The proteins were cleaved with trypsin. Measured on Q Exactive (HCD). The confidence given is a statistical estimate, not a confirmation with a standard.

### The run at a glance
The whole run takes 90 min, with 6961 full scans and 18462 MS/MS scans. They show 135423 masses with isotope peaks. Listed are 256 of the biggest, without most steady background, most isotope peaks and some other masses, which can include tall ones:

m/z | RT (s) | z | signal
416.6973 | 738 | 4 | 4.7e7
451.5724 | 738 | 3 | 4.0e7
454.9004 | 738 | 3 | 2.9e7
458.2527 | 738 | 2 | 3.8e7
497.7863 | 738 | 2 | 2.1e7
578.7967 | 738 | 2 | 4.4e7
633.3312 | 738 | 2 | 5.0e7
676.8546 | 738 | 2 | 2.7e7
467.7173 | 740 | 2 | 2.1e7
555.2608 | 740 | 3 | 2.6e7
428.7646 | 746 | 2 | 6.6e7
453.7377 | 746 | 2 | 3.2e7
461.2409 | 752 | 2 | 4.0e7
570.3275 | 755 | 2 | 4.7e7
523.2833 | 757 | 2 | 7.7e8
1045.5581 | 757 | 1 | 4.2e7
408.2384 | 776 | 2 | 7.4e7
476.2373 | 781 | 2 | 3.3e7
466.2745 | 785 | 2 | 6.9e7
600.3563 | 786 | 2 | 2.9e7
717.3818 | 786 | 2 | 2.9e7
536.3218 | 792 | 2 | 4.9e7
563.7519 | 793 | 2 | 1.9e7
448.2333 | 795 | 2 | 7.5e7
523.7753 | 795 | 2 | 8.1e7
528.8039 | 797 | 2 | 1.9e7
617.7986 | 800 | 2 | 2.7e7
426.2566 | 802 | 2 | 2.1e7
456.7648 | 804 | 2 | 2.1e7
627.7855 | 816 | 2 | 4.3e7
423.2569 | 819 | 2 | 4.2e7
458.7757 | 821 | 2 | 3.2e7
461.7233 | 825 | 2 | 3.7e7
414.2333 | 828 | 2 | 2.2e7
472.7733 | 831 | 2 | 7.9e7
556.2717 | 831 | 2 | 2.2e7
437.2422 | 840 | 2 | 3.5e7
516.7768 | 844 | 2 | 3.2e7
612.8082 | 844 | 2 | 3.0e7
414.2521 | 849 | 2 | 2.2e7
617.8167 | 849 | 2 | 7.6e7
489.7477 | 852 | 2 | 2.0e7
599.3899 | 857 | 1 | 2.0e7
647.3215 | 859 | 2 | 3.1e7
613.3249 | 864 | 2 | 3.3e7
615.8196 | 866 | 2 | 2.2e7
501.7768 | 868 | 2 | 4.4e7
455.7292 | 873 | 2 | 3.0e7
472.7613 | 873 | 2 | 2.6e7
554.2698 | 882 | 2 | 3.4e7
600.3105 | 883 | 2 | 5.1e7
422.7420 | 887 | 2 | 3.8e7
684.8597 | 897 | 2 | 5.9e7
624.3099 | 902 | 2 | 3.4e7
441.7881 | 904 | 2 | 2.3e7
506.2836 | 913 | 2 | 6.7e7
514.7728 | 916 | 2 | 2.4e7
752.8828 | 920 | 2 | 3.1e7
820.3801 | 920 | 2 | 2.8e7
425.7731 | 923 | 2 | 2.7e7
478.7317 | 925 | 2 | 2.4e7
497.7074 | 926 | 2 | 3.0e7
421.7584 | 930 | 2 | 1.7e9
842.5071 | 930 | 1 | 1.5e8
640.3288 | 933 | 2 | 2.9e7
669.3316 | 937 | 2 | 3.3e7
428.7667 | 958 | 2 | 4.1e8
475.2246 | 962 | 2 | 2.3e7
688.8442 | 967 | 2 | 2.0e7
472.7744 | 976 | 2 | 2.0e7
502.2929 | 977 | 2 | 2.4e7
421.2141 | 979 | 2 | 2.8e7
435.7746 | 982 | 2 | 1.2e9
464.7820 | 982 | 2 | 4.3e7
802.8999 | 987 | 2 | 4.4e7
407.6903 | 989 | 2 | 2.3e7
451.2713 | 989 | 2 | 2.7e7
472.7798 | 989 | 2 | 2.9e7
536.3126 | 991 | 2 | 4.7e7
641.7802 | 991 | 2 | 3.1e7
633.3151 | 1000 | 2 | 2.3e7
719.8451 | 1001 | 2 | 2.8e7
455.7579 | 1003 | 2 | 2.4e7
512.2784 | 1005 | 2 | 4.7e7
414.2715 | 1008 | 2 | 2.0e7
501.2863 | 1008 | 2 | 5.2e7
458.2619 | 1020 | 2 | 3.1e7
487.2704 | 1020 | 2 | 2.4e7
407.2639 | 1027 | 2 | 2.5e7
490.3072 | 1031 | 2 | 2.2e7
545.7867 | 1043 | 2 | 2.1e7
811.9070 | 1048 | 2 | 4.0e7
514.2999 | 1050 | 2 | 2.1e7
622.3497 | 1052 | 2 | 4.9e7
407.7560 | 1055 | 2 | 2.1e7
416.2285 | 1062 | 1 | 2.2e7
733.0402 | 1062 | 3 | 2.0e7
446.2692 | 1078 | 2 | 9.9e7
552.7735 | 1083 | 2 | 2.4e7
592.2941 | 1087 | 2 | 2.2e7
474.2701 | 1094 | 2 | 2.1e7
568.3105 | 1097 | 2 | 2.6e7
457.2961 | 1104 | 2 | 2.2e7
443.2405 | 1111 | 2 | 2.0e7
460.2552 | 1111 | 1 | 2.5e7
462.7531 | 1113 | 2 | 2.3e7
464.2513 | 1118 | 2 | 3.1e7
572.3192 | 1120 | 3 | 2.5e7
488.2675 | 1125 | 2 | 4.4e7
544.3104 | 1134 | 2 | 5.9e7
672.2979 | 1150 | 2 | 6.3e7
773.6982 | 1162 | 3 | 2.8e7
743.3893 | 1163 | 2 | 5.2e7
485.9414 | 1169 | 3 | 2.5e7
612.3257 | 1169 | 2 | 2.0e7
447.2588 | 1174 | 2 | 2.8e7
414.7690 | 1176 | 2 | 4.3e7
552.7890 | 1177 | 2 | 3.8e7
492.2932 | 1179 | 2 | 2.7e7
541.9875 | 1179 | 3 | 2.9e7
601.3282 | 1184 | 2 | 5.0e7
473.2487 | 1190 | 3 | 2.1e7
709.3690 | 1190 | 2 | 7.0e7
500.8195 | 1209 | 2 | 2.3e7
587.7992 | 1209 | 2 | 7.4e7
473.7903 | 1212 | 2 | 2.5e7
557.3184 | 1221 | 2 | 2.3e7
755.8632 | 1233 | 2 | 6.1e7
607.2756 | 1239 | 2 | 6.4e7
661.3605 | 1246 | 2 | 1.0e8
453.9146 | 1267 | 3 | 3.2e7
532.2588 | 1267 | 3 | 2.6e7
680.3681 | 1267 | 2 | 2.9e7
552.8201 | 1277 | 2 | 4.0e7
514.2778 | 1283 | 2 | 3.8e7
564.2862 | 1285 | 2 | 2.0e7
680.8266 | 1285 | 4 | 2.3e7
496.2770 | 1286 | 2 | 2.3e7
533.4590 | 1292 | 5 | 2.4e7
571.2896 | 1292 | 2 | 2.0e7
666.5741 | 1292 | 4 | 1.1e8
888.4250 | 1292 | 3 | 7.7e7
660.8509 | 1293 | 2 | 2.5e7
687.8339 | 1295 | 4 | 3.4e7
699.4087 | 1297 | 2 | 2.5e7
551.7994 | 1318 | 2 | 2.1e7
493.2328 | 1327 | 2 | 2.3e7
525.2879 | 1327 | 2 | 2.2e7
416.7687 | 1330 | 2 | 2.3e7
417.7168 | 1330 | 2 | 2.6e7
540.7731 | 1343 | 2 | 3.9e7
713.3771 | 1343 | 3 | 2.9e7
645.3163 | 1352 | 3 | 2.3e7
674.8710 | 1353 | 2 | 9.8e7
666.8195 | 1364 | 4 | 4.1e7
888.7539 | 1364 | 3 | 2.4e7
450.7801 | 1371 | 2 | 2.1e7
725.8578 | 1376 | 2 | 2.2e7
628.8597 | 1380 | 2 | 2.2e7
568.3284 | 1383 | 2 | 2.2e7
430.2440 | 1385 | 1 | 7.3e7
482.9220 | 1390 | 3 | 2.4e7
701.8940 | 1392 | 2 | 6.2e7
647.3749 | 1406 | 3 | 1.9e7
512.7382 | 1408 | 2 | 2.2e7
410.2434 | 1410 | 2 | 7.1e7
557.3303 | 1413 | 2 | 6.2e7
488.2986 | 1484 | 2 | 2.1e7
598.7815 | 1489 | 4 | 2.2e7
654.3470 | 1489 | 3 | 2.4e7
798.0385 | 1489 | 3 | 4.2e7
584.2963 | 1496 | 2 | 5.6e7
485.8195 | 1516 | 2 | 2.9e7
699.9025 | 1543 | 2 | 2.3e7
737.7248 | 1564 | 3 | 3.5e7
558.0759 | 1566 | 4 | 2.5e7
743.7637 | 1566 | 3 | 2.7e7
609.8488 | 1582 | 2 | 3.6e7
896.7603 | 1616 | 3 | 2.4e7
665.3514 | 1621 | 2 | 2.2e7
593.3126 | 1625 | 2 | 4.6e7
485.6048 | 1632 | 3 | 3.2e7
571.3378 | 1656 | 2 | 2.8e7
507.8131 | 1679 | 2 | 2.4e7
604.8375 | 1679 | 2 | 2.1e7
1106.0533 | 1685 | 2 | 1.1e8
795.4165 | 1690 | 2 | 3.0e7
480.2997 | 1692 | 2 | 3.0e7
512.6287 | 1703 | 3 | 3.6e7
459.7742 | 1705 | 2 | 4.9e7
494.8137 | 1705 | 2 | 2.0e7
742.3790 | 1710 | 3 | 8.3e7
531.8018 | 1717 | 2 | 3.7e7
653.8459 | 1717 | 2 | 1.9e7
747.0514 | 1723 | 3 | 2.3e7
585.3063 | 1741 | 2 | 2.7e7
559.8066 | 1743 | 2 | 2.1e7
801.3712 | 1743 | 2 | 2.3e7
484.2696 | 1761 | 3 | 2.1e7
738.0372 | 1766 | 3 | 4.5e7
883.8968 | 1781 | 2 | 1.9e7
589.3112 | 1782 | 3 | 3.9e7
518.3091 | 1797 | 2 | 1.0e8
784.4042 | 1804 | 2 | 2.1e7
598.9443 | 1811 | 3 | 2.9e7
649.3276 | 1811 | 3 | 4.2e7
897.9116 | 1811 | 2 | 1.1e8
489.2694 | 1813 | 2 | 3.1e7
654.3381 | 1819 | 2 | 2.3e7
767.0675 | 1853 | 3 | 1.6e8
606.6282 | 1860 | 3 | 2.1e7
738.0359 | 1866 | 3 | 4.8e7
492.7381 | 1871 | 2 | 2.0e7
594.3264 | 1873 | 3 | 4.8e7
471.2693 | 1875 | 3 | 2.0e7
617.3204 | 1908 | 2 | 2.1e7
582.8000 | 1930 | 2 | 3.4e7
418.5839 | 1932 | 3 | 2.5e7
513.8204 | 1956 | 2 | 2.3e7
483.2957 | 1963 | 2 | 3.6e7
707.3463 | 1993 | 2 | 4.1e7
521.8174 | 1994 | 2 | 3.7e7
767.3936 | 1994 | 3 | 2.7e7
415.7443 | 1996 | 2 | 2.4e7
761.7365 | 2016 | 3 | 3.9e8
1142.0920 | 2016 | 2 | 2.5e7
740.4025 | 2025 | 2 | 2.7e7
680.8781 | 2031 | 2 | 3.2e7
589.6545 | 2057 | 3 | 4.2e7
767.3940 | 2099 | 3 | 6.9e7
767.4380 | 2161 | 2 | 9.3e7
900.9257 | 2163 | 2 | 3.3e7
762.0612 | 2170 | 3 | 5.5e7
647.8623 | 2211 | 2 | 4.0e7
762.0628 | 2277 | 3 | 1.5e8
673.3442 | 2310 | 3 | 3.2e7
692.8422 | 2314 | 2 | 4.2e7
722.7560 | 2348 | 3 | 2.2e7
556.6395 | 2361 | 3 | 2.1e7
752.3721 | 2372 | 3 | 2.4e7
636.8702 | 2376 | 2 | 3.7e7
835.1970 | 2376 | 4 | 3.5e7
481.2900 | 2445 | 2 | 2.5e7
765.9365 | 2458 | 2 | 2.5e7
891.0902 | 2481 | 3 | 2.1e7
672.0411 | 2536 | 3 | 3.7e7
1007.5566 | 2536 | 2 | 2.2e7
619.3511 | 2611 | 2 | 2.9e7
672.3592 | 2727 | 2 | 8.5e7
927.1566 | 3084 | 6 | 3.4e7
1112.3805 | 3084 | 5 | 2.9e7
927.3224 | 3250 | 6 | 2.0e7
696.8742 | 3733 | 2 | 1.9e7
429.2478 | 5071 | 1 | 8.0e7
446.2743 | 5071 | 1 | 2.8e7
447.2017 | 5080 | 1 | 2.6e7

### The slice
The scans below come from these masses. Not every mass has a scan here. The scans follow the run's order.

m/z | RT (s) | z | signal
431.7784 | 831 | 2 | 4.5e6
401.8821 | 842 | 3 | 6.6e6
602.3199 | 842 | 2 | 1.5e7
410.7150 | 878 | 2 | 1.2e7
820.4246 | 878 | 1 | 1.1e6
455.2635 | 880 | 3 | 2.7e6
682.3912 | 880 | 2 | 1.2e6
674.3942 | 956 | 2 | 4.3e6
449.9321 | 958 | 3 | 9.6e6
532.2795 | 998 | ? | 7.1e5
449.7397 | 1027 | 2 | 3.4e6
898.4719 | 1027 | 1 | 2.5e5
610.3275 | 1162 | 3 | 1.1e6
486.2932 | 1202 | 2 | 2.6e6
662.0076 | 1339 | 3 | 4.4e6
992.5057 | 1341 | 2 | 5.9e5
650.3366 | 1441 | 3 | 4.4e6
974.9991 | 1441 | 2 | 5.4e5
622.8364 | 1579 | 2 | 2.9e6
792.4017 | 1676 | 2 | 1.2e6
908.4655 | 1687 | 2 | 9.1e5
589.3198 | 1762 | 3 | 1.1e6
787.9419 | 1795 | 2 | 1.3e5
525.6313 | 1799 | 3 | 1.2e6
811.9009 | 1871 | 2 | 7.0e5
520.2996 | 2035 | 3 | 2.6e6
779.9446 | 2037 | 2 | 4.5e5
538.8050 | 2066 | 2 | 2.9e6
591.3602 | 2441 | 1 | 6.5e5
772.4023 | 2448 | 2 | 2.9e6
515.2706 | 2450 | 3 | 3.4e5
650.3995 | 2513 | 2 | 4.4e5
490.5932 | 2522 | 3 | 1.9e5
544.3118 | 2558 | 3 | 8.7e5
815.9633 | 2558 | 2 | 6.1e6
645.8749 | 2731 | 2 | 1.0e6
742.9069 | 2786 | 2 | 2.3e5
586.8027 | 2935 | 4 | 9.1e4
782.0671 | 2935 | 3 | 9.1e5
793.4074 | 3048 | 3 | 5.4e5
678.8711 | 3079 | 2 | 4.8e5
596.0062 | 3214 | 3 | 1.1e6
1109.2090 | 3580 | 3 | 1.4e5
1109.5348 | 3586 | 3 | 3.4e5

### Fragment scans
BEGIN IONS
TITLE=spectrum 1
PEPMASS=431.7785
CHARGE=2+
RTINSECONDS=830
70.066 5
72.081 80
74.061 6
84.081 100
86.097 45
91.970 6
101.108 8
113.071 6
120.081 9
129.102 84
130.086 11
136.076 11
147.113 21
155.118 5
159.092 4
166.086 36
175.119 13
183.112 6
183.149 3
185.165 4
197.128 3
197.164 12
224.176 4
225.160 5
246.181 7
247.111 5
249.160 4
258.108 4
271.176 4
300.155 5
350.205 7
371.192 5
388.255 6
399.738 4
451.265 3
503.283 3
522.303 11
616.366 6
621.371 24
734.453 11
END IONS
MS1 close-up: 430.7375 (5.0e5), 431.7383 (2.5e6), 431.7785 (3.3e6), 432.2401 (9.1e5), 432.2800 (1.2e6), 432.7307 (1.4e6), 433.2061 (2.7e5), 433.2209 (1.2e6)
Top hit: KLVAYIR (prob. 0.95)
Labelled peaks: 72.081 [imm. V]; 84.081 [imm. K-NH3]; 86.097 [imm. L/I]; 101.108 [a1]; 136.076 [imm. Y]; 175.119 [y1]; 224.176 [b2-H2O]; 225.160 [b2-NH3]; 271.176 [y2-NH3]; 451.265 [y3]; 522.303 [y4]; 621.371 [y5]; 734.453 [y6]

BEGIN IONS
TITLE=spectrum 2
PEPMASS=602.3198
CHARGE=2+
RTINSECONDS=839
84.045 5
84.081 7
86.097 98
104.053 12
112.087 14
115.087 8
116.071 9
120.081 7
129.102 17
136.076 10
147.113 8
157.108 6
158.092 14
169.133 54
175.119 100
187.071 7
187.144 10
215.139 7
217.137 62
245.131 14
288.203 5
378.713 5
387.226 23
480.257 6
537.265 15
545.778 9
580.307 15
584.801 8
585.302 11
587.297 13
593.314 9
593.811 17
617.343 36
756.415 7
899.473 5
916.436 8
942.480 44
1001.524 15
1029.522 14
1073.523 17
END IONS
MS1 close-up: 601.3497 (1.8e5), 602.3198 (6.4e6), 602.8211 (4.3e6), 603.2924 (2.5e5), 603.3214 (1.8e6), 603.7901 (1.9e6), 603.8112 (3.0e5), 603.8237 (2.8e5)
Top hit: IMGERPMTIR (prob. 0.99)
Labelled peaks: 84.045 [imm. E-H2O]; 86.097 [imm. L/I]; 104.053 [imm. M]; 112.087 [imm. R-NH3]; 157.108 [y1-H2O]; 158.092 [y1-NH3]; 175.119 [y1]; 187.071 [internal GE]; 187.144 [internal TI-CO]; 215.139 [internal TI]; 217.137 [a2]; 245.131 [b2]; 288.203 [y2]; 378.713 [y6-NH3 2+]; 387.226 [y6 2+]; 480.257 [y8 2+]; 537.265 [y9-NH3 2+]; 545.778 [y9 2+]; 587.297 [b5]; 593.314 [parent-H2O 2+]; 593.811 [parent-NH3 2+]; 617.343 [y5]; 756.415 [y6-NH3]; 916.436 [b8]; 942.480 [y8-NH3]; 1001.524 [a9]; 1029.522 [b9]; 1073.523 [y9-NH3]

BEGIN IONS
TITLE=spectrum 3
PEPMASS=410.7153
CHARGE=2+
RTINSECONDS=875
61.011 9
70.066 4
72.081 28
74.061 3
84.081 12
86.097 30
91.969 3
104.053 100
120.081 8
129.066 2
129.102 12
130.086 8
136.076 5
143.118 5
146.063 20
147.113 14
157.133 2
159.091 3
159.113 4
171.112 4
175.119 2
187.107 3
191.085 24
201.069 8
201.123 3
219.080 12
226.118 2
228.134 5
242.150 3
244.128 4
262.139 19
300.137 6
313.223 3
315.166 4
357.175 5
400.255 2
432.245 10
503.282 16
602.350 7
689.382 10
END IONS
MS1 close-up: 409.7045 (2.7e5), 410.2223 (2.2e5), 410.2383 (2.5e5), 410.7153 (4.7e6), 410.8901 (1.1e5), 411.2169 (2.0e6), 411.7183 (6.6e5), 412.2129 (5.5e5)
Top hit: MSVAGLDK (prob. 0.98)
Labelled peaks: 72.081 [imm. V]; 84.081 [imm. K-NH3]; 86.097 [imm. L/I]; 104.053 [imm. M]; 129.066 [internal AG]; 129.102 [y1-H2O]; 130.086 [y1-NH3]; 143.118 [internal VA-CO]; 147.113 [y1]; 159.113 [internal SV-CO]; 171.112 [internal VA]; 187.107 [internal SV]; 191.085 [a2]; 201.069 [b2-H2O]; 219.080 [b2]; 228.134 [internal VAG]; 242.150 [internal AGL]; 244.128 [y2-H2O]; 262.139 [y2]; 300.137 [b3-H2O]; 315.166 [internal SVAG]; 357.175 [internal AGLD]; 432.245 [y4]; 503.282 [y5]; 602.350 [y6]; 689.382 [y7]

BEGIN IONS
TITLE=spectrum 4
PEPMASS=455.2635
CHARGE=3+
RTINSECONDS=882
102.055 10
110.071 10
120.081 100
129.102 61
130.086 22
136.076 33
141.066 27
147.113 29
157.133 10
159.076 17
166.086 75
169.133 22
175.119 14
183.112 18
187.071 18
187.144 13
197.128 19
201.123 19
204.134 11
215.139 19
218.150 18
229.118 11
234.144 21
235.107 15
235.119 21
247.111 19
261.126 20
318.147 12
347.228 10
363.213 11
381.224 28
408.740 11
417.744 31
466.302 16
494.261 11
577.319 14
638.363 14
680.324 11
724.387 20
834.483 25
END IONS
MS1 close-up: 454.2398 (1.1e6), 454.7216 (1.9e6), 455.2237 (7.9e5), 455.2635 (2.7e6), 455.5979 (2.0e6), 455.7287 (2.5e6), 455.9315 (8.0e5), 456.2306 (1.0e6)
Top hit: VM(ox)LGLPVEKPHK (prob. 0.90)
Labelled peaks: 102.055 [imm. E]; 110.071 [imm. H]; 129.102 [y1-H2O]; 130.086 [y1-NH3]; 147.113 [y1]; 183.112 [b2-CH4SO]; 247.111 [b2]; 318.147 [internal M(ox)LG]; 363.213 [y3-H2O]; 381.224 [y3]; 408.740 [y7-H2O 2+]; 417.744 [y7 2+]; 466.302 [b5-CH4SO]; 638.363 [y5]; 834.483 [y7]

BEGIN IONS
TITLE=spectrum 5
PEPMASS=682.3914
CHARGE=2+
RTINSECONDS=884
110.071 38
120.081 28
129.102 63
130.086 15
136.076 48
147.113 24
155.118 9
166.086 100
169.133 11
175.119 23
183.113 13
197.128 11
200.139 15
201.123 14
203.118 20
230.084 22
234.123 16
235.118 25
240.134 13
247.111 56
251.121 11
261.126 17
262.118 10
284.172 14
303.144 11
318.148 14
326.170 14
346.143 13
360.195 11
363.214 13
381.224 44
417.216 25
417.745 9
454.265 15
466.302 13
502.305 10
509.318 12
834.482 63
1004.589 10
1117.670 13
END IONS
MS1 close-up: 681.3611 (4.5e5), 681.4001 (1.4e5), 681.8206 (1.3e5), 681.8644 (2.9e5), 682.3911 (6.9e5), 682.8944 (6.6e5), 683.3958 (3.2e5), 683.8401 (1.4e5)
Same neutral mass as scan 4, in a different charge state and at about the same time. The peaks in common include scan 4's b2, y1, y3, y7 and y7 2+.
Top hit: VM(ox)LGLPVEKPHK (prob. 0.99)
Labelled peaks: 110.071 [imm. H]; 129.102 [y1-H2O]; 130.086 [y1-NH3]; 147.113 [y1]; 183.113 [b2-CH4SO]; 247.111 [b2]; 284.172 [y2]; 318.148 [internal M(ox)LG]; 326.170 [internal PVE]; 360.195 [b3]; 363.214 [y3-H2O]; 381.224 [y3]; 417.216 [b4]; 417.745 [y7 2+]; 454.265 [internal PVEK]; 466.302 [b5-CH4SO]; 509.318 [y4]; 834.482 [y7]; 1004.589 [y9]; 1117.670 [y10]

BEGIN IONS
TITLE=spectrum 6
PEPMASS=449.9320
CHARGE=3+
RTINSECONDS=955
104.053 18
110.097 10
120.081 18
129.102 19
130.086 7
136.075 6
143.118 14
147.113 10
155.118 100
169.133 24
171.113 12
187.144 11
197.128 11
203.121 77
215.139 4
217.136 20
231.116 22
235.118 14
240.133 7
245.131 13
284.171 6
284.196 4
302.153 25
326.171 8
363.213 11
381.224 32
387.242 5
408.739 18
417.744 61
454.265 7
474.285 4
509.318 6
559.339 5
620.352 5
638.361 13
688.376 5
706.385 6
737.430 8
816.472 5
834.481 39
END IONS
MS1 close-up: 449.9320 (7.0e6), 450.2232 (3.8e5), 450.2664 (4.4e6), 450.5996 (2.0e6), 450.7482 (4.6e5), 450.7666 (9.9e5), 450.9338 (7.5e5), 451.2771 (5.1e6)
Against scan 5, this peptide measures about 15.99 Da lighter. Recurring here: that scan's y1, y2, y3, y4, y7 and y7 2+. Shifted by that mass: that scan's b2 to 231.116.
Top hit: VMLGLPVEKPHK (prob. 0.99)
Labelled peaks: 104.053 [imm. M]; 129.102 [y1-H2O]; 130.086 [y1-NH3]; 143.118 [internal LG-CO]; 147.113 [y1]; 169.133 [internal PV-CO]; 171.113 [internal LG]; 197.128 [internal PV]; 203.121 [a2]; 217.136 [internal ML-CO]; 231.116 [b2]; 235.118 [internal PH]; 245.131 [internal ML]; 284.171 [y2]; 284.196 [internal LGL]; 302.153 [internal MLG]; 326.171 [internal PVE]; 363.213 [y3-H2O]; 381.224 [y3]; 408.739 [y7-H2O 2+]; 417.744 [y7 2+]; 454.265 [internal PVEK]; 474.285 [y8 2+]; 509.318 [y4]; 559.339 [y10 2+]; 620.352 [y5-H2O]; 638.361 [y5]; 688.376 [internal PVEKPH]; 737.430 [y6]; 816.472 [y7-H2O]; 834.481 [y7]

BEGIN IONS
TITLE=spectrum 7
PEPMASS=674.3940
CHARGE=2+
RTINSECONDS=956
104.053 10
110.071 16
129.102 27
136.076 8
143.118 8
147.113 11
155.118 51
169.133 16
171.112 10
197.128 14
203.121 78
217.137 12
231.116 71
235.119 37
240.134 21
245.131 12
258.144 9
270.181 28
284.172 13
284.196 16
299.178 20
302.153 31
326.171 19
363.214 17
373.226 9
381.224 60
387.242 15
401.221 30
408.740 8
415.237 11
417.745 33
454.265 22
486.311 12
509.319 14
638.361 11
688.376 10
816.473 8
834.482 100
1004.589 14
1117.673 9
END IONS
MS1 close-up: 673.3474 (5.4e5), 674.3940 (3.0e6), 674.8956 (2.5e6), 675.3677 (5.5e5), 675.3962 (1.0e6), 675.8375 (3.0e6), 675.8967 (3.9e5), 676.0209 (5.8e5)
The same neutral mass as scan 6, in a different charge state and at about the same time. Shared peaks include that scan's b2, y1, y2, y3, y4, y5, y7 and y7 2+.
Top hit: VMLGLPVEKPHK (prob. 0.99)
Labelled peaks: 104.053 [imm. M]; 110.071 [imm. H]; 129.102 [y1-H2O]; 143.118 [internal LG-CO]; 147.113 [y1]; 169.133 [internal PV-CO]; 171.112 [internal LG]; 197.128 [internal PV]; 203.121 [a2]; 217.137 [internal ML-CO]; 231.116 [b2]; 235.119 [internal PH]; 240.134 [internal EK-H2O]; 245.131 [internal ML]; 258.144 [internal EK]; 284.172 [y2]; 284.196 [internal LGL]; 302.153 [internal MLG]; 326.171 [internal PVE]; 363.214 [y3-H2O]; 373.226 [a4]; 381.224 [y3]; 401.221 [b4]; 408.740 [y7-H2O 2+]; 415.237 [internal MLGL]; 417.745 [y7 2+]; 454.265 [internal PVEK]; 509.319 [y4]; 638.361 [y5]; 688.376 [internal PVEKPH]; 816.473 [y7-H2O]; 834.482 [y7]; 1004.589 [y9]; 1117.673 [y10]

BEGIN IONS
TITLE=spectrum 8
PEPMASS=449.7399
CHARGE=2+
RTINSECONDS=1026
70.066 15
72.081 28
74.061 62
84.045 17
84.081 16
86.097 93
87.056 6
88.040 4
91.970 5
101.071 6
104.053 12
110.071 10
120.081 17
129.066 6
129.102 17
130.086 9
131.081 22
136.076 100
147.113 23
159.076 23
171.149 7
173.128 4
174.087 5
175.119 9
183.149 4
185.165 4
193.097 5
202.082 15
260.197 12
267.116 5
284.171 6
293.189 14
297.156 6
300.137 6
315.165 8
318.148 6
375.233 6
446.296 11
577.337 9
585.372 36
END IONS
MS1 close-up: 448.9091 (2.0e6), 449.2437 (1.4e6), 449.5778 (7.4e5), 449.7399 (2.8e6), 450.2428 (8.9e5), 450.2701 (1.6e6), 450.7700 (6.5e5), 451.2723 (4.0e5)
Top hit: TGYMSVIK (prob. 0.98)
Labelled peaks: 72.081 [imm. V]; 74.061 [a1]; 84.081 [imm. K-NH3]; 86.097 [imm. L/I]; 104.053 [imm. M]; 129.102 [y1-H2O]; 130.086 [y1-NH3]; 131.081 [a2]; 136.076 [imm. Y]; 147.113 [y1]; 159.076 [b2]; 260.197 [y2]; 300.137 [internal MSV-H2O]; 318.148 [internal MSV]; 446.296 [y4]; 577.337 [y5]

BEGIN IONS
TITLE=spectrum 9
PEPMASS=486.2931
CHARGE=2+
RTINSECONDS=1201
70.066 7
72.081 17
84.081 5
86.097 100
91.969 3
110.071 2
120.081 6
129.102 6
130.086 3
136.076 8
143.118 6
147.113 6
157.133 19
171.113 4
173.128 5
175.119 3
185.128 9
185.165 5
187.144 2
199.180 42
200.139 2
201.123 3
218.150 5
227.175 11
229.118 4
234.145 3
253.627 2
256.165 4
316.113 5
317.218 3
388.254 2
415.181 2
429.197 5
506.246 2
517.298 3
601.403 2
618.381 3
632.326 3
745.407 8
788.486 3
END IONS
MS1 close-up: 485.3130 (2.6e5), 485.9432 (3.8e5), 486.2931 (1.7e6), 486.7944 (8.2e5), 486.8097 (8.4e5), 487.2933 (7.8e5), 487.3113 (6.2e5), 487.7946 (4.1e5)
Top hit: none found

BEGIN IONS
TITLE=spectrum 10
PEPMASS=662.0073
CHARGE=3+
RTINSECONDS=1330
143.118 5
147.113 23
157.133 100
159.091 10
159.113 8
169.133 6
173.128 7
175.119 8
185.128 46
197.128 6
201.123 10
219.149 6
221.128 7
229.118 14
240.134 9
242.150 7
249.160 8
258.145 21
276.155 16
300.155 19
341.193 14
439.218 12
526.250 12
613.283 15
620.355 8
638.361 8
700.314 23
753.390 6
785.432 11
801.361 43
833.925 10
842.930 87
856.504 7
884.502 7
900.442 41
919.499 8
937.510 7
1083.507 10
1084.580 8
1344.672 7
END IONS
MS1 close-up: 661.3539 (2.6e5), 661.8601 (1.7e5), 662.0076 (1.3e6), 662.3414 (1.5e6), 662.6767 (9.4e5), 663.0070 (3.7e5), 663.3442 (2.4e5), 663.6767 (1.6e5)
Top hit: ALDPSRPVTFVTSSSYEK (prob. 0.99)
Labelled peaks: 147.113 [y1]; 157.133 [a2]; 169.133 [internal PV-CO]; 173.128 [internal VT-CO]; 185.128 [b2]; 197.128 [internal PV]; 201.123 [internal VT]; 229.118 [internal LD]; 258.145 [y2-H2O]; 276.155 [y2]; 300.155 [b3]; 341.193 [internal PSR]; 439.218 [y3]; 526.250 [y4]; 613.283 [y5]; 638.361 [internal PSRPVT]; 700.314 [y6]; 801.361 [y7]; 833.925 [y15-H2O 2+]; 842.930 [y15 2+]; 919.499 [b9-H2O]; 937.510 [b9]; 1084.580 [b10]; 1344.672 [y12]

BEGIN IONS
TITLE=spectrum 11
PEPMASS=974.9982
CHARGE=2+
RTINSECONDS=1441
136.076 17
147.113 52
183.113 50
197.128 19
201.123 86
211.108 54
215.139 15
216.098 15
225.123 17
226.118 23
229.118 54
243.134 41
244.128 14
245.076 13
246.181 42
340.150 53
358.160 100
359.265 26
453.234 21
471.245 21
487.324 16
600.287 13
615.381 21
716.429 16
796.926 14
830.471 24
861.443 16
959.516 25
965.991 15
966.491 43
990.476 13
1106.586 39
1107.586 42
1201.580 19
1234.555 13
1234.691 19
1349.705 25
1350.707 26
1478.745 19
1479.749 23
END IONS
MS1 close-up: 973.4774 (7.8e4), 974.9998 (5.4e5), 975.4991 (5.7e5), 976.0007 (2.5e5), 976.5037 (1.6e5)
Top hit: EVELEDKFENTGAQLVK (prob. 0.99)
Labelled peaks: 147.113 [y1]; 201.123 [a2]; 211.108 [b2-H2O]; 215.139 [internal EL-CO]; 216.098 [internal NT]; 225.123 [internal EL-H2O]; 229.118 [b2]; 243.134 [internal EL]; 244.128 [internal DK]; 245.076 [internal ED]; 246.181 [y2]; 340.150 [b3-H2O]; 358.160 [b3]; 359.265 [y3]; 453.234 [b4-H2O]; 471.245 [b4]; 487.324 [y4]; 600.287 [b5]; 615.381 [y6]; 716.429 [y7]; 830.471 [y8]; 959.516 [y9]; 965.991 [parent-H2O 2+]; 966.491 [parent-NH3 2+]; 990.476 [b8]; 1106.586 [y10]; 1107.586 [y10 isotope]; 1349.705 [y12]; 1350.707 [y12 isotope]; 1478.745 [y13]; 1479.749 [y13 isotope]

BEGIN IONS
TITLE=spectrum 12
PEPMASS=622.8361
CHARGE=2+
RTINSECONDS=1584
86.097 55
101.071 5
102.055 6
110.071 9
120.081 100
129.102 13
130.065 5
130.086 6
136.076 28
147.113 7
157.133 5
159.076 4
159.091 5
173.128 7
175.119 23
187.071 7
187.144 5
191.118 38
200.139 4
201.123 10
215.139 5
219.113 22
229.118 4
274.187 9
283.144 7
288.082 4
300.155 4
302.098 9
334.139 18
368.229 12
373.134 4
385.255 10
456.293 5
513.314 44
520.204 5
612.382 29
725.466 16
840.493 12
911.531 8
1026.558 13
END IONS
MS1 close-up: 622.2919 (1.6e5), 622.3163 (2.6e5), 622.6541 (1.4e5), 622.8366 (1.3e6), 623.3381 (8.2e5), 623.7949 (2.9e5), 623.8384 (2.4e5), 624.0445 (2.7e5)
Top hit: FADADLVGAPIR (prob. 0.99)
Labelled peaks: 86.097 [imm. L/I]; 120.081 [imm. F]; 159.076 [internal AD-CO]; 175.119 [y1]; 187.071 [internal AD]; 191.118 [a2]; 201.123 [internal DL-CO]; 219.113 [b2]; 229.118 [internal DL]; 300.155 [internal ADL]; 302.098 [internal DAD]; 334.139 [b3]; 368.229 [y3-NH3]; 373.134 [internal ADAD]; 385.255 [y3]; 456.293 [y4]; 513.314 [y5]; 520.204 [b5]; 612.382 [y6]; 725.466 [y7]; 840.493 [y8]; 911.531 [y9]; 1026.558 [y10]

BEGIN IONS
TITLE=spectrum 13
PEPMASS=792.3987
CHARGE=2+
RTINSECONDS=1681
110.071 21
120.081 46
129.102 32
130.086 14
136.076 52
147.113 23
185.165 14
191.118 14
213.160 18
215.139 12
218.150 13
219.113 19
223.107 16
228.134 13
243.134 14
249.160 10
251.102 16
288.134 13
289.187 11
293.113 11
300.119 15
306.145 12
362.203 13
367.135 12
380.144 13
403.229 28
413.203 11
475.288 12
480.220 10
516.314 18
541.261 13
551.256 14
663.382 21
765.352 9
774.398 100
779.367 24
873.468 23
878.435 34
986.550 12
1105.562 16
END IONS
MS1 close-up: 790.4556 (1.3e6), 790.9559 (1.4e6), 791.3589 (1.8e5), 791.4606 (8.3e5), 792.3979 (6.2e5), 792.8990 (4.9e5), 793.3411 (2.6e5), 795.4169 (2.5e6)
Top hit: FASYELVPSDIQSK (prob. 0.90)
Labelled peaks: 120.081 [imm. F]; 129.102 [y1-H2O]; 130.086 [y1-NH3]; 136.076 [imm. Y]; 147.113 [y1]; 185.165 [internal LV-CO]; 191.118 [a2]; 213.160 [internal LV]; 215.139 [internal EL-CO]; 219.113 [b2]; 223.107 [internal SY-CO]; 243.134 [internal EL]; 251.102 [internal SY]; 288.134 [b3-H2O]; 293.113 [internal YE]; 300.119 [internal PSD]; 306.145 [b3]; 362.203 [y3]; 380.144 [internal SYE]; 413.203 [internal PSDI]; 475.288 [y4]; 541.261 [internal PSDIQ]; 774.398 [y7]; 873.468 [y8]; 986.550 [y9]

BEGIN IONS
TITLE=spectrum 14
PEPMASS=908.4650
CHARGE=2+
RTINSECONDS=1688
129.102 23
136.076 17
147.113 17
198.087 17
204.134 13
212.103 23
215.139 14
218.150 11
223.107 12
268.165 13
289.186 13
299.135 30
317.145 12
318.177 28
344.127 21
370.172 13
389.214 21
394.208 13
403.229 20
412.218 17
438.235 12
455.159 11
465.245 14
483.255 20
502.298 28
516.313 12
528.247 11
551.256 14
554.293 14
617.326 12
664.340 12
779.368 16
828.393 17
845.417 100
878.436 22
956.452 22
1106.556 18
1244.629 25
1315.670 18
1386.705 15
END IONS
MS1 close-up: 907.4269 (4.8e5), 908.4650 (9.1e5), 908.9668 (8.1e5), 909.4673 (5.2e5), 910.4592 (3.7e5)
Top hit: not identified

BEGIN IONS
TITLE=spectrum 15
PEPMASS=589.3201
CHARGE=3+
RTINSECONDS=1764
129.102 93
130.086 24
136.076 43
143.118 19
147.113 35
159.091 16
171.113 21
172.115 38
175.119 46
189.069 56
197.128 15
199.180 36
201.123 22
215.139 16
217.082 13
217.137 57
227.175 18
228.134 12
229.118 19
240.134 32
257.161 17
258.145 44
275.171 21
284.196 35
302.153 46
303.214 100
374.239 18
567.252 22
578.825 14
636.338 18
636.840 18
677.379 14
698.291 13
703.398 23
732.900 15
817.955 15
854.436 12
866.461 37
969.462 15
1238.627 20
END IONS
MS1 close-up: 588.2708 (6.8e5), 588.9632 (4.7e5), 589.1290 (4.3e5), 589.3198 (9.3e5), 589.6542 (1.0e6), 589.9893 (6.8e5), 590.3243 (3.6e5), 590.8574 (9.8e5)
Top hit: MGLLIDEKYISEVQK (prob. 0.99)
Labelled peaks: 129.102 [y1-H2O]; 130.086 [y1-NH3]; 136.076 [imm. Y]; 147.113 [y1]; 189.069 [b2]; 257.161 [y2-H2O]; 258.145 [y2-NH3]; 275.171 [y2]; 284.196 [internal GLL]; 302.153 [b3]; 374.239 [y3]; 703.398 [y6]; 732.900 [y12 2+]; 817.955 [y14 2+]; 866.461 [y7]; 1238.627 [y10]

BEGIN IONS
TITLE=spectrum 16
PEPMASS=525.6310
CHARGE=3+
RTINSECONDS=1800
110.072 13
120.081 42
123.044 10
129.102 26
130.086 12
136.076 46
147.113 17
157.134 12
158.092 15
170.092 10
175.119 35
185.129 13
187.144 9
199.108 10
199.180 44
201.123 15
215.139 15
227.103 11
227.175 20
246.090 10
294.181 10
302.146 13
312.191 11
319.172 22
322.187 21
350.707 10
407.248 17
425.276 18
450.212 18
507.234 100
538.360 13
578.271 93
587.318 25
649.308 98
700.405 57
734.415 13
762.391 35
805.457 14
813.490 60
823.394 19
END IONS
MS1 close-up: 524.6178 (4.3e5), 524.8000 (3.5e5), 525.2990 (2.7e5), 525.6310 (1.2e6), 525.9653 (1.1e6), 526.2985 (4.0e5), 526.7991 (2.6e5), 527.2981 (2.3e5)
Top hit: M(ox)KPTLLLLAAGMGSR (prob. 0.98)
Labelled peaks: 157.134 [internal LA-CO]; 158.092 [y1-NH3]; 175.119 [y1]; 185.129 [internal LA]; 187.144 [internal TL-CO]; 199.108 [internal PT]; 199.180 [internal LL-CO]; 215.139 [internal TL]; 227.175 [internal LL]; 246.090 [internal GMG]; 294.181 [internal PTL-H2O]; 302.146 [y3-NH3]; 312.191 [internal PTL]; 319.172 [y3]; 350.707 [b6 2+]; 407.248 [b7 2+]; 425.276 [internal PTLL]; 450.212 [y4]; 507.234 [y5]; 538.360 [internal PTLLL]; 578.271 [y6]; 587.318 [b5]; 649.308 [y7]; 700.405 [b6]; 762.391 [y8]; 813.490 [b7]

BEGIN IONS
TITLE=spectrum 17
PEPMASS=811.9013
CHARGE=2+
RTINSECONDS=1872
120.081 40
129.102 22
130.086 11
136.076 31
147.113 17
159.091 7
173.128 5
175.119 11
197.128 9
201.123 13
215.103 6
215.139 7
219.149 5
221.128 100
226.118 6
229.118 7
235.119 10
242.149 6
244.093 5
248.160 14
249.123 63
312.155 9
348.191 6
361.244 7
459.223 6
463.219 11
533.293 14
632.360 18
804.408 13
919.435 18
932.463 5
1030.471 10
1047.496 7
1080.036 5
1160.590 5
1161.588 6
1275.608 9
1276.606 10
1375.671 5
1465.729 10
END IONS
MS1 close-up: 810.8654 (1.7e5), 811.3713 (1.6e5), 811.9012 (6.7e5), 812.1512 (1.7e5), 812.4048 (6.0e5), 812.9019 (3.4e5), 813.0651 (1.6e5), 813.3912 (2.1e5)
Top hit: TFVDLQDGDVGDITK (prob. 0.99)
Labelled peaks: 120.081 [imm. F]; 129.102 [y1-H2O]; 130.086 [y1-NH3]; 147.113 [y1]; 197.128 [internal IT-H2O]; 201.123 [internal DL-CO]; 215.103 [internal VD]; 215.139 [internal IT]; 221.128 [a2]; 229.118 [internal DL]; 242.149 [internal LQ]; 244.093 [internal QD]; 248.160 [y2]; 249.123 [b2]; 348.191 [b3]; 361.244 [y3]; 463.219 [b4]; 533.293 [y5]; 632.360 [y6]; 804.408 [y8]; 919.435 [y9]; 1030.471 [y10-NH3]; 1047.496 [y10]; 1275.608 [y12]; 1276.606 [y12 isotope]

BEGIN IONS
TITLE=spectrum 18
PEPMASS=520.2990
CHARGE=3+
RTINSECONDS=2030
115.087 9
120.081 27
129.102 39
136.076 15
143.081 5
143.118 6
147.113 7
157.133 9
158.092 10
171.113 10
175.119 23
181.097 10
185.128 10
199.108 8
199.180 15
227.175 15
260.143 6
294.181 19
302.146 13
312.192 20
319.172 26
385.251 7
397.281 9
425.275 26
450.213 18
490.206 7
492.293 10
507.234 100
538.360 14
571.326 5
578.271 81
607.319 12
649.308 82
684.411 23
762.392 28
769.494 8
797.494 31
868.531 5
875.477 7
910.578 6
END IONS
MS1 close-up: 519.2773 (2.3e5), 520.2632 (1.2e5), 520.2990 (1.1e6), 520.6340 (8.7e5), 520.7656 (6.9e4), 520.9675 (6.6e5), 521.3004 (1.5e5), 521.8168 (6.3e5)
Compared with scan 16, this peptide measures about 16.00 Da lighter. Recurring here: scan 16's y1, y3, y4, y5, y6, y7 and y8. Shifted by that mass: scan 16's b5 to 571.326, b6 to 684.411, b7 to 797.494.
Top hit: MKPTLLLLAAGMGSR (prob. 0.98)
Labelled peaks: 115.087 [internal AA-CO]; 143.081 [internal AA]; 157.133 [internal LA-CO]; 158.092 [y1-NH3]; 171.113 [internal PT-CO]; 175.119 [y1]; 181.097 [internal PT-H2O]; 185.128 [internal LA]; 199.108 [internal PT]; 199.180 [internal LL-CO]; 227.175 [internal LL]; 260.143 [b2]; 294.181 [internal PTL-H2O]; 302.146 [y3-NH3]; 312.192 [internal PTL]; 319.172 [y3]; 425.275 [internal PTLL]; 450.213 [y4]; 490.206 [y5-NH3]; 507.234 [y5]; 538.360 [internal PTLLL]; 571.326 [b5]; 578.271 [y6]; 649.308 [y7]; 684.411 [b6]; 762.392 [y8]; 797.494 [b7]; 875.477 [y9]; 910.578 [b8]

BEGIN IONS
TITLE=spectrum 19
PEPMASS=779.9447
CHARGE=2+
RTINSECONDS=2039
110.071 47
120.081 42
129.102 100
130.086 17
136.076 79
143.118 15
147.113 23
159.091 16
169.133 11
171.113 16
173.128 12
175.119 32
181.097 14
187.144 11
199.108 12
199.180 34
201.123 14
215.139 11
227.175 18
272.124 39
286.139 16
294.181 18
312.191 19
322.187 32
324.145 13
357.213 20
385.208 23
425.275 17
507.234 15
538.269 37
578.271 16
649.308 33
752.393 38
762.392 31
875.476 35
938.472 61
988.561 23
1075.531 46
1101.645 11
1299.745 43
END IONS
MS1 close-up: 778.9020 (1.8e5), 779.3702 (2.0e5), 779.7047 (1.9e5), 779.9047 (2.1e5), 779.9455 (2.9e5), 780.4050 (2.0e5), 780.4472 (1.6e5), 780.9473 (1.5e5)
The same neutral mass as scan 18, at another charge and at about the same time. Recurring here: scan 18's y1, y5, y6, y7, y8 and y9.
Top hit: MKPTLLLLAAGMGSR (prob. 0.98)
Labelled peaks: 175.119 [y1]; 294.181 [internal PTL-H2O]; 312.191 [internal PTL]; 425.275 [internal PTLL]; 507.234 [y5]; 578.271 [y6]; 649.308 [y7]; 762.392 [y8]; 875.476 [y9]; 988.561 [y10]; 1101.645 [y11]; 1299.745 [y13]

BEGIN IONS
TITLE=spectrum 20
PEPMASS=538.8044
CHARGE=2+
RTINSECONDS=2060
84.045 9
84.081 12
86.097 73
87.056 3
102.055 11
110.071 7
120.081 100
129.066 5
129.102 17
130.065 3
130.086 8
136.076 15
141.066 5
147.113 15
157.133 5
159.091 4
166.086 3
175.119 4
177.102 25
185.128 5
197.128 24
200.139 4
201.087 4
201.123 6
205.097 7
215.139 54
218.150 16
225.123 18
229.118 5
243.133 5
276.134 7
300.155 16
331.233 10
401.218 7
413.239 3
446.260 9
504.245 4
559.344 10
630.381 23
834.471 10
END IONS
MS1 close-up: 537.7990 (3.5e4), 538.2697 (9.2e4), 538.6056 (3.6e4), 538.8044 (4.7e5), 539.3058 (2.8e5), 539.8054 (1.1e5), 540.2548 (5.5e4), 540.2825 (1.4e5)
Top hit: no peptide assigned

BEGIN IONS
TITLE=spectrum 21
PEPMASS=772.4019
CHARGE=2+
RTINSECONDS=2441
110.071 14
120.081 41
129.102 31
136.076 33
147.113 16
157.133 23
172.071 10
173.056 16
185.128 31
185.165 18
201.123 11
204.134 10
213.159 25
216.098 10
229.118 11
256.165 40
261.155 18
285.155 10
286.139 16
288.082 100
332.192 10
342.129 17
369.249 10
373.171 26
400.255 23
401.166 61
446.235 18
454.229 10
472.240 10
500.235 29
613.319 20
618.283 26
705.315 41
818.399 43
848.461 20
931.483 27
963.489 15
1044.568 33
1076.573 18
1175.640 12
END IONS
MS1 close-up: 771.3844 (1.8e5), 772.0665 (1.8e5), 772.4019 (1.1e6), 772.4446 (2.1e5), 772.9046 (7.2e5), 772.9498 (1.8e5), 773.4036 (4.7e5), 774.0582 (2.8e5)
Top hit: DGDLVLILSGDNANK (prob. 0.99)
Labelled peaks: 129.102 [y1-H2O]; 147.113 [y1]; 173.056 [b2]; 185.165 [internal LV-CO]; 201.123 [internal LS]; 213.159 [internal LV]; 229.118 [internal DL]; 261.155 [y2]; 286.139 [internal GDL]; 288.082 [b3]; 332.192 [y3]; 373.171 [a4]; 401.166 [b4]; 446.235 [y4]; 472.240 [a5]; 500.235 [b5]; 613.319 [b6]; 618.283 [y6]; 705.315 [y7]; 818.399 [y8]; 931.483 [y9]; 1044.568 [y10]

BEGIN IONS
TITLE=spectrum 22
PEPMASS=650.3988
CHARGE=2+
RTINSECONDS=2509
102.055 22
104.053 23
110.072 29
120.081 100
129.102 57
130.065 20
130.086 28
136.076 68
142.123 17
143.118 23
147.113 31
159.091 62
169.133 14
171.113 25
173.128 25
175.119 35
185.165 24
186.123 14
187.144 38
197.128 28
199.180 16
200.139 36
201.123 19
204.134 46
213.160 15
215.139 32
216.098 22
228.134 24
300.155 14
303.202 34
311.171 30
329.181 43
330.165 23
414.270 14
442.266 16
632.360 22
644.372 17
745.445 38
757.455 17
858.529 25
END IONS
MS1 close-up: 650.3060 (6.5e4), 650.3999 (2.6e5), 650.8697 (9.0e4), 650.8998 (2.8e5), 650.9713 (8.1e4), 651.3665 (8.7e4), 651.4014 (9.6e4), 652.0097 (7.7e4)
Top hit: LTNLLLSELVGK (prob. 0.50) or LTNLLLSEIVGK (prob. 0.50)
I/L variants: identical fragment masses.
Labelled peaks (best match): 102.055 [imm. E]; 129.102 [y1-H2O]; 130.086 [y1-NH3]; 147.113 [y1]; 186.123 [y2-H2O]; 187.144 [a2]; 197.128 [b2-H2O]; 204.134 [y2]; 215.139 [b2]; 303.202 [y3]; 311.171 [b3-H2O]; 329.181 [b3]; 330.165 [internal LSE]; 414.270 [a4]; 442.266 [b4]; 632.360 [y6]; 745.445 [y7]; 858.529 [y8]

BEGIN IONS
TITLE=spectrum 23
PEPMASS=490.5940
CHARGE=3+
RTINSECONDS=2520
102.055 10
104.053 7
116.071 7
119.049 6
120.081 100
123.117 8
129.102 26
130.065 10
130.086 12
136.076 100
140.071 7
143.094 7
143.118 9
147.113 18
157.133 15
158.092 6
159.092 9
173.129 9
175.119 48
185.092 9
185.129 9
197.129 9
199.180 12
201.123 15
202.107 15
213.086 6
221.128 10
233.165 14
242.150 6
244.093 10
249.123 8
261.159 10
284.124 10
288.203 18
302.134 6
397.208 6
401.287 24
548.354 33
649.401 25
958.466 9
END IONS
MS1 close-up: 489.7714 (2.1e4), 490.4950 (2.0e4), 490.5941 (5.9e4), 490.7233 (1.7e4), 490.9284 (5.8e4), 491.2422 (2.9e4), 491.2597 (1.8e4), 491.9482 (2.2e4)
Top hit: none found

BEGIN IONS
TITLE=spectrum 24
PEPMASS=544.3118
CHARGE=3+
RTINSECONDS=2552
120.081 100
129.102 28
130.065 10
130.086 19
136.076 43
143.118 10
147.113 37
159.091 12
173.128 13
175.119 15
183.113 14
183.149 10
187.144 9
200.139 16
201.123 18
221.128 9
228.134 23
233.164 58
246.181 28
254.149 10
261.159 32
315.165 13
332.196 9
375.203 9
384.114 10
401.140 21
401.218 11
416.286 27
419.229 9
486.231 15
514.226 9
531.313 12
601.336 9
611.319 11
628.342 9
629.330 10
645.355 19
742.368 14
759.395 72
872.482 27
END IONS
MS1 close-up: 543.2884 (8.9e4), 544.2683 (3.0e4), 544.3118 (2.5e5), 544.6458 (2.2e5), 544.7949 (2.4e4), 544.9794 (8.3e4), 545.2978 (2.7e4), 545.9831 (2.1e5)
Top hit: FLASLNILNNDGIVK (prob. 0.99)
Labelled peaks: 120.081 [imm. F]; 129.102 [y1-H2O]; 130.086 [y1-NH3]; 147.113 [y1]; 173.128 [internal SL-CO]; 183.113 [internal SL-H2O]; 200.139 [internal LN-CO]; 201.123 [internal SL]; 228.134 [internal LN]; 233.164 [a2]; 246.181 [y2]; 261.159 [b2]; 315.165 [internal SLN]; 332.196 [b3]; 401.140 [internal NNDG]; 401.218 [b4-H2O]; 416.286 [y4]; 419.229 [b4]; 531.313 [y5]; 628.342 [b6-H2O]; 629.330 [b6-NH3]; 645.355 [y6]; 742.368 [y7-NH3]; 759.395 [y7]; 872.482 [y8]

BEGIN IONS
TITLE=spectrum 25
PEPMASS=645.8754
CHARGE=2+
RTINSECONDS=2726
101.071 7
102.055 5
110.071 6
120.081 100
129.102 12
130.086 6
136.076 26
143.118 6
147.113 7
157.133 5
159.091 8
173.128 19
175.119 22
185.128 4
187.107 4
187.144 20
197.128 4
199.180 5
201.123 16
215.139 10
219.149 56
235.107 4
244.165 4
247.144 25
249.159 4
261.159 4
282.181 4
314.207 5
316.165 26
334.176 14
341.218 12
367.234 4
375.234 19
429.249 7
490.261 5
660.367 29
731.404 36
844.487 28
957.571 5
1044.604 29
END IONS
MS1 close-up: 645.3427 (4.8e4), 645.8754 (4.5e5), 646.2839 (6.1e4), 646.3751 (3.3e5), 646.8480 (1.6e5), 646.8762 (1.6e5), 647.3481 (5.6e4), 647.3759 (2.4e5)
Top hit: FVSILAGLDSIR (prob. 0.99)
Labelled peaks: 120.081 [imm. F]; 157.133 [internal LA-CO]; 173.128 [internal SI-CO]; 175.119 [y1]; 185.128 [internal LA]; 187.107 [internal VS]; 201.123 [internal SI]; 219.149 [a2]; 247.144 [b2]; 314.207 [internal SIL]; 316.165 [b3-H2O]; 334.176 [b3]; 375.234 [y3]; 429.249 [b4-H2O]; 490.261 [y4]; 660.367 [y6]; 731.404 [y7]; 844.487 [y8]; 957.571 [y9]; 1044.604 [y10]

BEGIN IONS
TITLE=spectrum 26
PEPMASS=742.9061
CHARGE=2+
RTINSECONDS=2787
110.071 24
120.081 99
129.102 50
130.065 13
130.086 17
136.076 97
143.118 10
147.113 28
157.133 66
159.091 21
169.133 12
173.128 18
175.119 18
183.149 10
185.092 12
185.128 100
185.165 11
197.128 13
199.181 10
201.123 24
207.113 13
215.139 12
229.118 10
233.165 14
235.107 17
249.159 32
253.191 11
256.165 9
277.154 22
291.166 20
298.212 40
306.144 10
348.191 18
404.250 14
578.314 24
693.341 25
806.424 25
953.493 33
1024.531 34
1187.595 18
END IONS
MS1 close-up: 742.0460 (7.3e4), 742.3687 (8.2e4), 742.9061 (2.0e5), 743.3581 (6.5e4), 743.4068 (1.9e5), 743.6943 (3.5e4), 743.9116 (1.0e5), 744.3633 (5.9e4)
Top hit: no peptide assigned

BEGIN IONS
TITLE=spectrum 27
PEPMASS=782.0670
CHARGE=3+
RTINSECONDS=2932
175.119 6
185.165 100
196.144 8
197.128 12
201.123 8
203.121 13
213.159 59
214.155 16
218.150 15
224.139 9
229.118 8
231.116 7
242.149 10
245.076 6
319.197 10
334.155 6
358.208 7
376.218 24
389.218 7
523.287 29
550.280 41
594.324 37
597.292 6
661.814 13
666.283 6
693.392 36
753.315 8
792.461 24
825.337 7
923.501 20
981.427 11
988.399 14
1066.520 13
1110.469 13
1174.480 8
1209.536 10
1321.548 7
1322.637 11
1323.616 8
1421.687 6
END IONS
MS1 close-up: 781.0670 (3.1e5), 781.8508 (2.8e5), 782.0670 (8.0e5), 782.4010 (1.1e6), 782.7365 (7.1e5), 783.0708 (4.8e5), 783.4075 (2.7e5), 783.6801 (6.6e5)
Top hit: IVLDSDNHALDEVMVVAFGTAK (prob. 0.99)
Labelled peaks: 185.165 [a2]; 201.123 [y2-NH3]; 203.121 [internal VM-CO]; 213.159 [b2]; 218.150 [y2]; 229.118 [internal LD]; 231.116 [internal VM]; 245.076 [internal DE]; 319.197 [y3]; 358.208 [y4-H2O]; 376.218 [y4]; 523.287 [y5]; 594.324 [y6]; 597.292 [b11 2+]; 661.814 [b12 2+]; 693.392 [y7]; 792.461 [y8]; 923.501 [y9]; 1066.520 [y20 2+]; 1421.687 [b13]

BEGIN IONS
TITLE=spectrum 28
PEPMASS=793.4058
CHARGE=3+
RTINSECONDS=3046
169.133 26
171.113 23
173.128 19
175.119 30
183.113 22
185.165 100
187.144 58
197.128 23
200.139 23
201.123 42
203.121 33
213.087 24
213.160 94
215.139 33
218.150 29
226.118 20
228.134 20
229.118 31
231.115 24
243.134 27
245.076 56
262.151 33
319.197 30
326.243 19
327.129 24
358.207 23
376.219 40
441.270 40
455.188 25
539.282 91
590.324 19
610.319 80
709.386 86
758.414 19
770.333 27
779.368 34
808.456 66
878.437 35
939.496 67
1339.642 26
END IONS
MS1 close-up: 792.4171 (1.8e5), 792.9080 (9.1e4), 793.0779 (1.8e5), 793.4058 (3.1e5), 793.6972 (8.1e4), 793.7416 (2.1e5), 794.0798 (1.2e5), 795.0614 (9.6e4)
Top hit: none found

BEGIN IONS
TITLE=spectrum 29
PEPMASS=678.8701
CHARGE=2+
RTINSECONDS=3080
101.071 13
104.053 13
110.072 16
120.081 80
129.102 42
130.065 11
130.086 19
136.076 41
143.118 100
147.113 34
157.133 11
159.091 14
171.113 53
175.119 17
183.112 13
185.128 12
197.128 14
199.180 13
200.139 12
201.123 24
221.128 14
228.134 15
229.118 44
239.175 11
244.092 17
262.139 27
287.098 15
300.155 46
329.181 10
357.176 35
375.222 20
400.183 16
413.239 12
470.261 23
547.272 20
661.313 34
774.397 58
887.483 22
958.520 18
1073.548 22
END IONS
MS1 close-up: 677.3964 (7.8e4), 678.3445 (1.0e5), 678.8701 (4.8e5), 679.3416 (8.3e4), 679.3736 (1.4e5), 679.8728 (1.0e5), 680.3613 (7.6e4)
Top hit: GIIDAILNGDIDK (prob. 0.99)
Labelled peaks: 129.102 [y1-H2O]; 130.086 [y1-NH3]; 143.118 [a2]; 147.113 [y1]; 157.133 [internal AI-CO]; 171.113 [b2]; 185.128 [internal AI]; 200.139 [internal LN-CO]; 201.123 [internal ID-CO]; 228.134 [internal LN]; 229.118 [internal ID]; 262.139 [y2]; 287.098 [internal NGD]; 300.155 [internal IDA]; 375.222 [y3]; 400.183 [internal LNGD]; 413.239 [internal IIDA]; 470.261 [b5]; 547.272 [y5]; 661.313 [y6]; 774.397 [y7]; 887.483 [y8]; 958.520 [y9]; 1073.548 [y10]

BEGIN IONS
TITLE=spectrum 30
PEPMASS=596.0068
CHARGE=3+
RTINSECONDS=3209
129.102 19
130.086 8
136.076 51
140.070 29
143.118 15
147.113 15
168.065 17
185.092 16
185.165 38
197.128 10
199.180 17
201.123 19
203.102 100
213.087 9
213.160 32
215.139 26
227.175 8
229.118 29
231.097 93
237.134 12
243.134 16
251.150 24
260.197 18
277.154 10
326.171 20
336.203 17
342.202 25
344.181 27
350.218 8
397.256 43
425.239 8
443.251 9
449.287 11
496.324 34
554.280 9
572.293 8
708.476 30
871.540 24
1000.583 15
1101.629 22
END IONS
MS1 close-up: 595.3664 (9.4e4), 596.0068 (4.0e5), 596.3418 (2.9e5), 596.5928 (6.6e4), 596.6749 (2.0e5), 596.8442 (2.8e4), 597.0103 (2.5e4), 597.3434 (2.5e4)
Top hit: TELVELTEYLVVHLK (prob. 0.99)
Labelled peaks: 129.102 [y1-H2O]; 130.086 [y1-NH3]; 136.076 [imm. Y]; 147.113 [y1]; 185.165 [internal LV-CO]; 197.128 [internal LT-H2O]; 201.123 [internal VE-CO]; 203.102 [a2]; 213.087 [b2-H2O]; 213.160 [internal LV]; 215.139 [internal LT]; 229.118 [internal VE]; 231.097 [b2]; 237.134 [internal VH]; 243.134 [internal EL]; 251.150 [internal HL]; 260.197 [y2]; 277.154 [internal YL]; 326.171 [b3-H2O]; 336.203 [internal VVH]; 342.202 [internal ELV]; 344.181 [b3]; 350.218 [internal VHL]; 397.256 [y3]; 425.239 [b4-H2O]; 443.251 [b4]; 449.287 [internal LVVH]; 496.324 [y4]; 554.280 [b5-H2O]; 572.293 [b5]; 708.476 [y6]; 871.540 [y7]; 1000.583 [y8]; 1101.629 [y9]

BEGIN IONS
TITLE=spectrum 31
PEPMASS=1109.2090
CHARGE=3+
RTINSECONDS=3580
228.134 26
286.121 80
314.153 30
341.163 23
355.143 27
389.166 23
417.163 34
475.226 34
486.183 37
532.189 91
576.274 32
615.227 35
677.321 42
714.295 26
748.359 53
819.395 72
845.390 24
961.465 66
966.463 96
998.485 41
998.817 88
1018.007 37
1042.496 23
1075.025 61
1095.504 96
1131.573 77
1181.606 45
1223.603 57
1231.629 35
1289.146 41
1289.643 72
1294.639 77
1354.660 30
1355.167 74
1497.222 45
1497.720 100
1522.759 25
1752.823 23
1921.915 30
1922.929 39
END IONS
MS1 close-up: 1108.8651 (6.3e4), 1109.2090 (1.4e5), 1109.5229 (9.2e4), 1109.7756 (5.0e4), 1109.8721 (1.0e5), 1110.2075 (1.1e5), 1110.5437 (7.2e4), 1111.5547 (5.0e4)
Top hit: ISMPGMMDTVLNLGLNDEVAKEFAATTGNER selected as M+1 (prob. 0.99)
Labelled peaks: 228.134 [internal LN]; 286.121 [internal MPG]; 314.153 [b3-H2O]; 417.163 [internal MPGM]; 475.226 [y4]; 532.189 [internal PGMMD]; 576.274 [y5]; 677.321 [y6]; 748.359 [y7]; 819.395 [y8]; 961.465 [y18 2+]; 966.463 [y9]; 998.485 [y28 3+]; 998.817 [y28 3+ isotope]; 1018.007 [y19 2+]; 1075.025 [y20 2+]; 1095.504 [y10]; 1131.573 [y21 2+]; 1223.603 [y11]; 1231.629 [y23 2+]; 1294.639 [y12]; 1354.660 [y25 2+]; 1355.167 [y25 2+ isotope]; 1497.222 [y28 2+]; 1497.720 [y28 2+ isotope]; 1522.759 [y14]; 1921.915 [y18]; 1922.929 [y18 isotope]

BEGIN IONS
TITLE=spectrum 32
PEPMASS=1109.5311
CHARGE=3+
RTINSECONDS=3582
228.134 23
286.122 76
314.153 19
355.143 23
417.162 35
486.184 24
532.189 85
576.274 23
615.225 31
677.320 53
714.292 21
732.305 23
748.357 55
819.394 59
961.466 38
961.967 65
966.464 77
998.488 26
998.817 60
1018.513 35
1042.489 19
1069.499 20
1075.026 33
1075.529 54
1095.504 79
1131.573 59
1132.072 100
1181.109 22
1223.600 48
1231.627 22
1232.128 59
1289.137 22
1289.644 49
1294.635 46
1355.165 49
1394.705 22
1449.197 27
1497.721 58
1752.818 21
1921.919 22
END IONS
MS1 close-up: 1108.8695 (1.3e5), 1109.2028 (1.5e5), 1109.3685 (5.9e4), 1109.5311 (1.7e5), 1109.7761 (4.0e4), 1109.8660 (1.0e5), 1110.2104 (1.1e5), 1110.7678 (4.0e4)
Top hit: ISMPGMMDTVLNLGLNDEVAKEFAATTGNER selected as M+2 (prob. 0.50) or ISMPGMMDTVLN(deam)LGLNDEVAKEFAATTGNER selected as M+1 (prob. 0.35) or ISMPGMMDTVLNLGLN(deam)DEVAKEFAATTGNER selected as M+1 (prob. 0.05)
The extra dalton could be deamidation or an isotope peak.
Labelled peaks (best match): 228.134 [internal LN]; 286.122 [internal MPG]; 314.153 [b3-H2O]; 417.162 [internal MPGM]; 532.189 [internal PGMMD]; 576.274 [y5]; 677.320 [y6]; 748.357 [y7]; 819.394 [y8]; 961.466 [y18 2+]; 961.967 [y18 2+ isotope]; 966.464 [y9]; 998.488 [y28 3+]; 998.817 [y28 3+ isotope]; 1075.026 [y20 2+]; 1075.529 [y20 2+ isotope]; 1095.504 [y10]; 1131.573 [y21 2+]; 1132.072 [y21 2+ isotope]; 1181.109 [y22 2+]; 1223.600 [y11]; 1231.627 [y23 2+]; 1232.128 [y23 2+ isotope]; 1294.635 [y12]; 1921.919 [y18]

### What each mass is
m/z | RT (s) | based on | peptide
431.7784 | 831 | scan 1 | KLVAYIR
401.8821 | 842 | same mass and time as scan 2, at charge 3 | IMGERPMTIR
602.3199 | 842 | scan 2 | IMGERPMTIR
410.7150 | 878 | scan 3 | MSVAGLDK
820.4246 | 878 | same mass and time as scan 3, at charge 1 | MSVAGLDK
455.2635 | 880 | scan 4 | VM(ox)LGLPVEKPHK
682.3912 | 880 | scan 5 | VM(ox)LGLPVEKPHK
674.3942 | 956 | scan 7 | VMLGLPVEKPHK
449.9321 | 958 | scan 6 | VMLGLPVEKPHK
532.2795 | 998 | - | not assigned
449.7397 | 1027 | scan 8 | TGYMSVIK
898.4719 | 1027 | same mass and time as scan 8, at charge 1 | TGYMSVIK
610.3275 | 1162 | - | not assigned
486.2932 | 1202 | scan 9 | not assigned
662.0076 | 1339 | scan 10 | ALDPSRPVTFVTSSSYEK
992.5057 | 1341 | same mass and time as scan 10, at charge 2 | ALDPSRPVTFVTSSSYEK
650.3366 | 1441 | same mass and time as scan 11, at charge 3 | EVELEDKFENTGAQLVK
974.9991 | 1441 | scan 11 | EVELEDKFENTGAQLVK
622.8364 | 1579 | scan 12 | FADADLVGAPIR
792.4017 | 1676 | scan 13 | FASYELVPSDIQSK
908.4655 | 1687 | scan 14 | not assigned
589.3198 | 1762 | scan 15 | MGLLIDEKYISEVQK
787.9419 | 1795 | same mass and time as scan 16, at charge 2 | M(ox)KPTLLLLAAGMGSR
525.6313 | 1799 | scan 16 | M(ox)KPTLLLLAAGMGSR
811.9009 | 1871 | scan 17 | TFVDLQDGDVGDITK
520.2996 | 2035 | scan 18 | MKPTLLLLAAGMGSR
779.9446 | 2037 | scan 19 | MKPTLLLLAAGMGSR
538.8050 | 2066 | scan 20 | not assigned
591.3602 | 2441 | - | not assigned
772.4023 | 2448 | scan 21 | DGDLVLILSGDNANK
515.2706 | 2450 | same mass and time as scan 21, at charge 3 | DGDLVLILSGDNANK
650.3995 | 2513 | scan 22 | LTNLLLSELVGK (I or L uncertain)
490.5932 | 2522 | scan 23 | not assigned
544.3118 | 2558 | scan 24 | FLASLNILNNDGIVK
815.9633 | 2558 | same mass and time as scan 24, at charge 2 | FLASLNILNNDGIVK
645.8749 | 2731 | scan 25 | FVSILAGLDSIR
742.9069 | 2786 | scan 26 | not assigned
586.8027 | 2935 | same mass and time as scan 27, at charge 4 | IVLDSDNHALDEVMVVAFGTAK
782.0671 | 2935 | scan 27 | IVLDSDNHALDEVMVVAFGTAK
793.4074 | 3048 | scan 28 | not assigned
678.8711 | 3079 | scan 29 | GIIDAILNGDIDK
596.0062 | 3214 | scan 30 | TELVELTEYLVVHLK
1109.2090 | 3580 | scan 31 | ISMPGMMDTVLNLGLNDEVAKEFAATTGNER selected as M+1
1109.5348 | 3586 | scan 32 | ISMPGMMDTVLNLGLNDEVAKEFAATTGNER selected as M+2 (uncertain)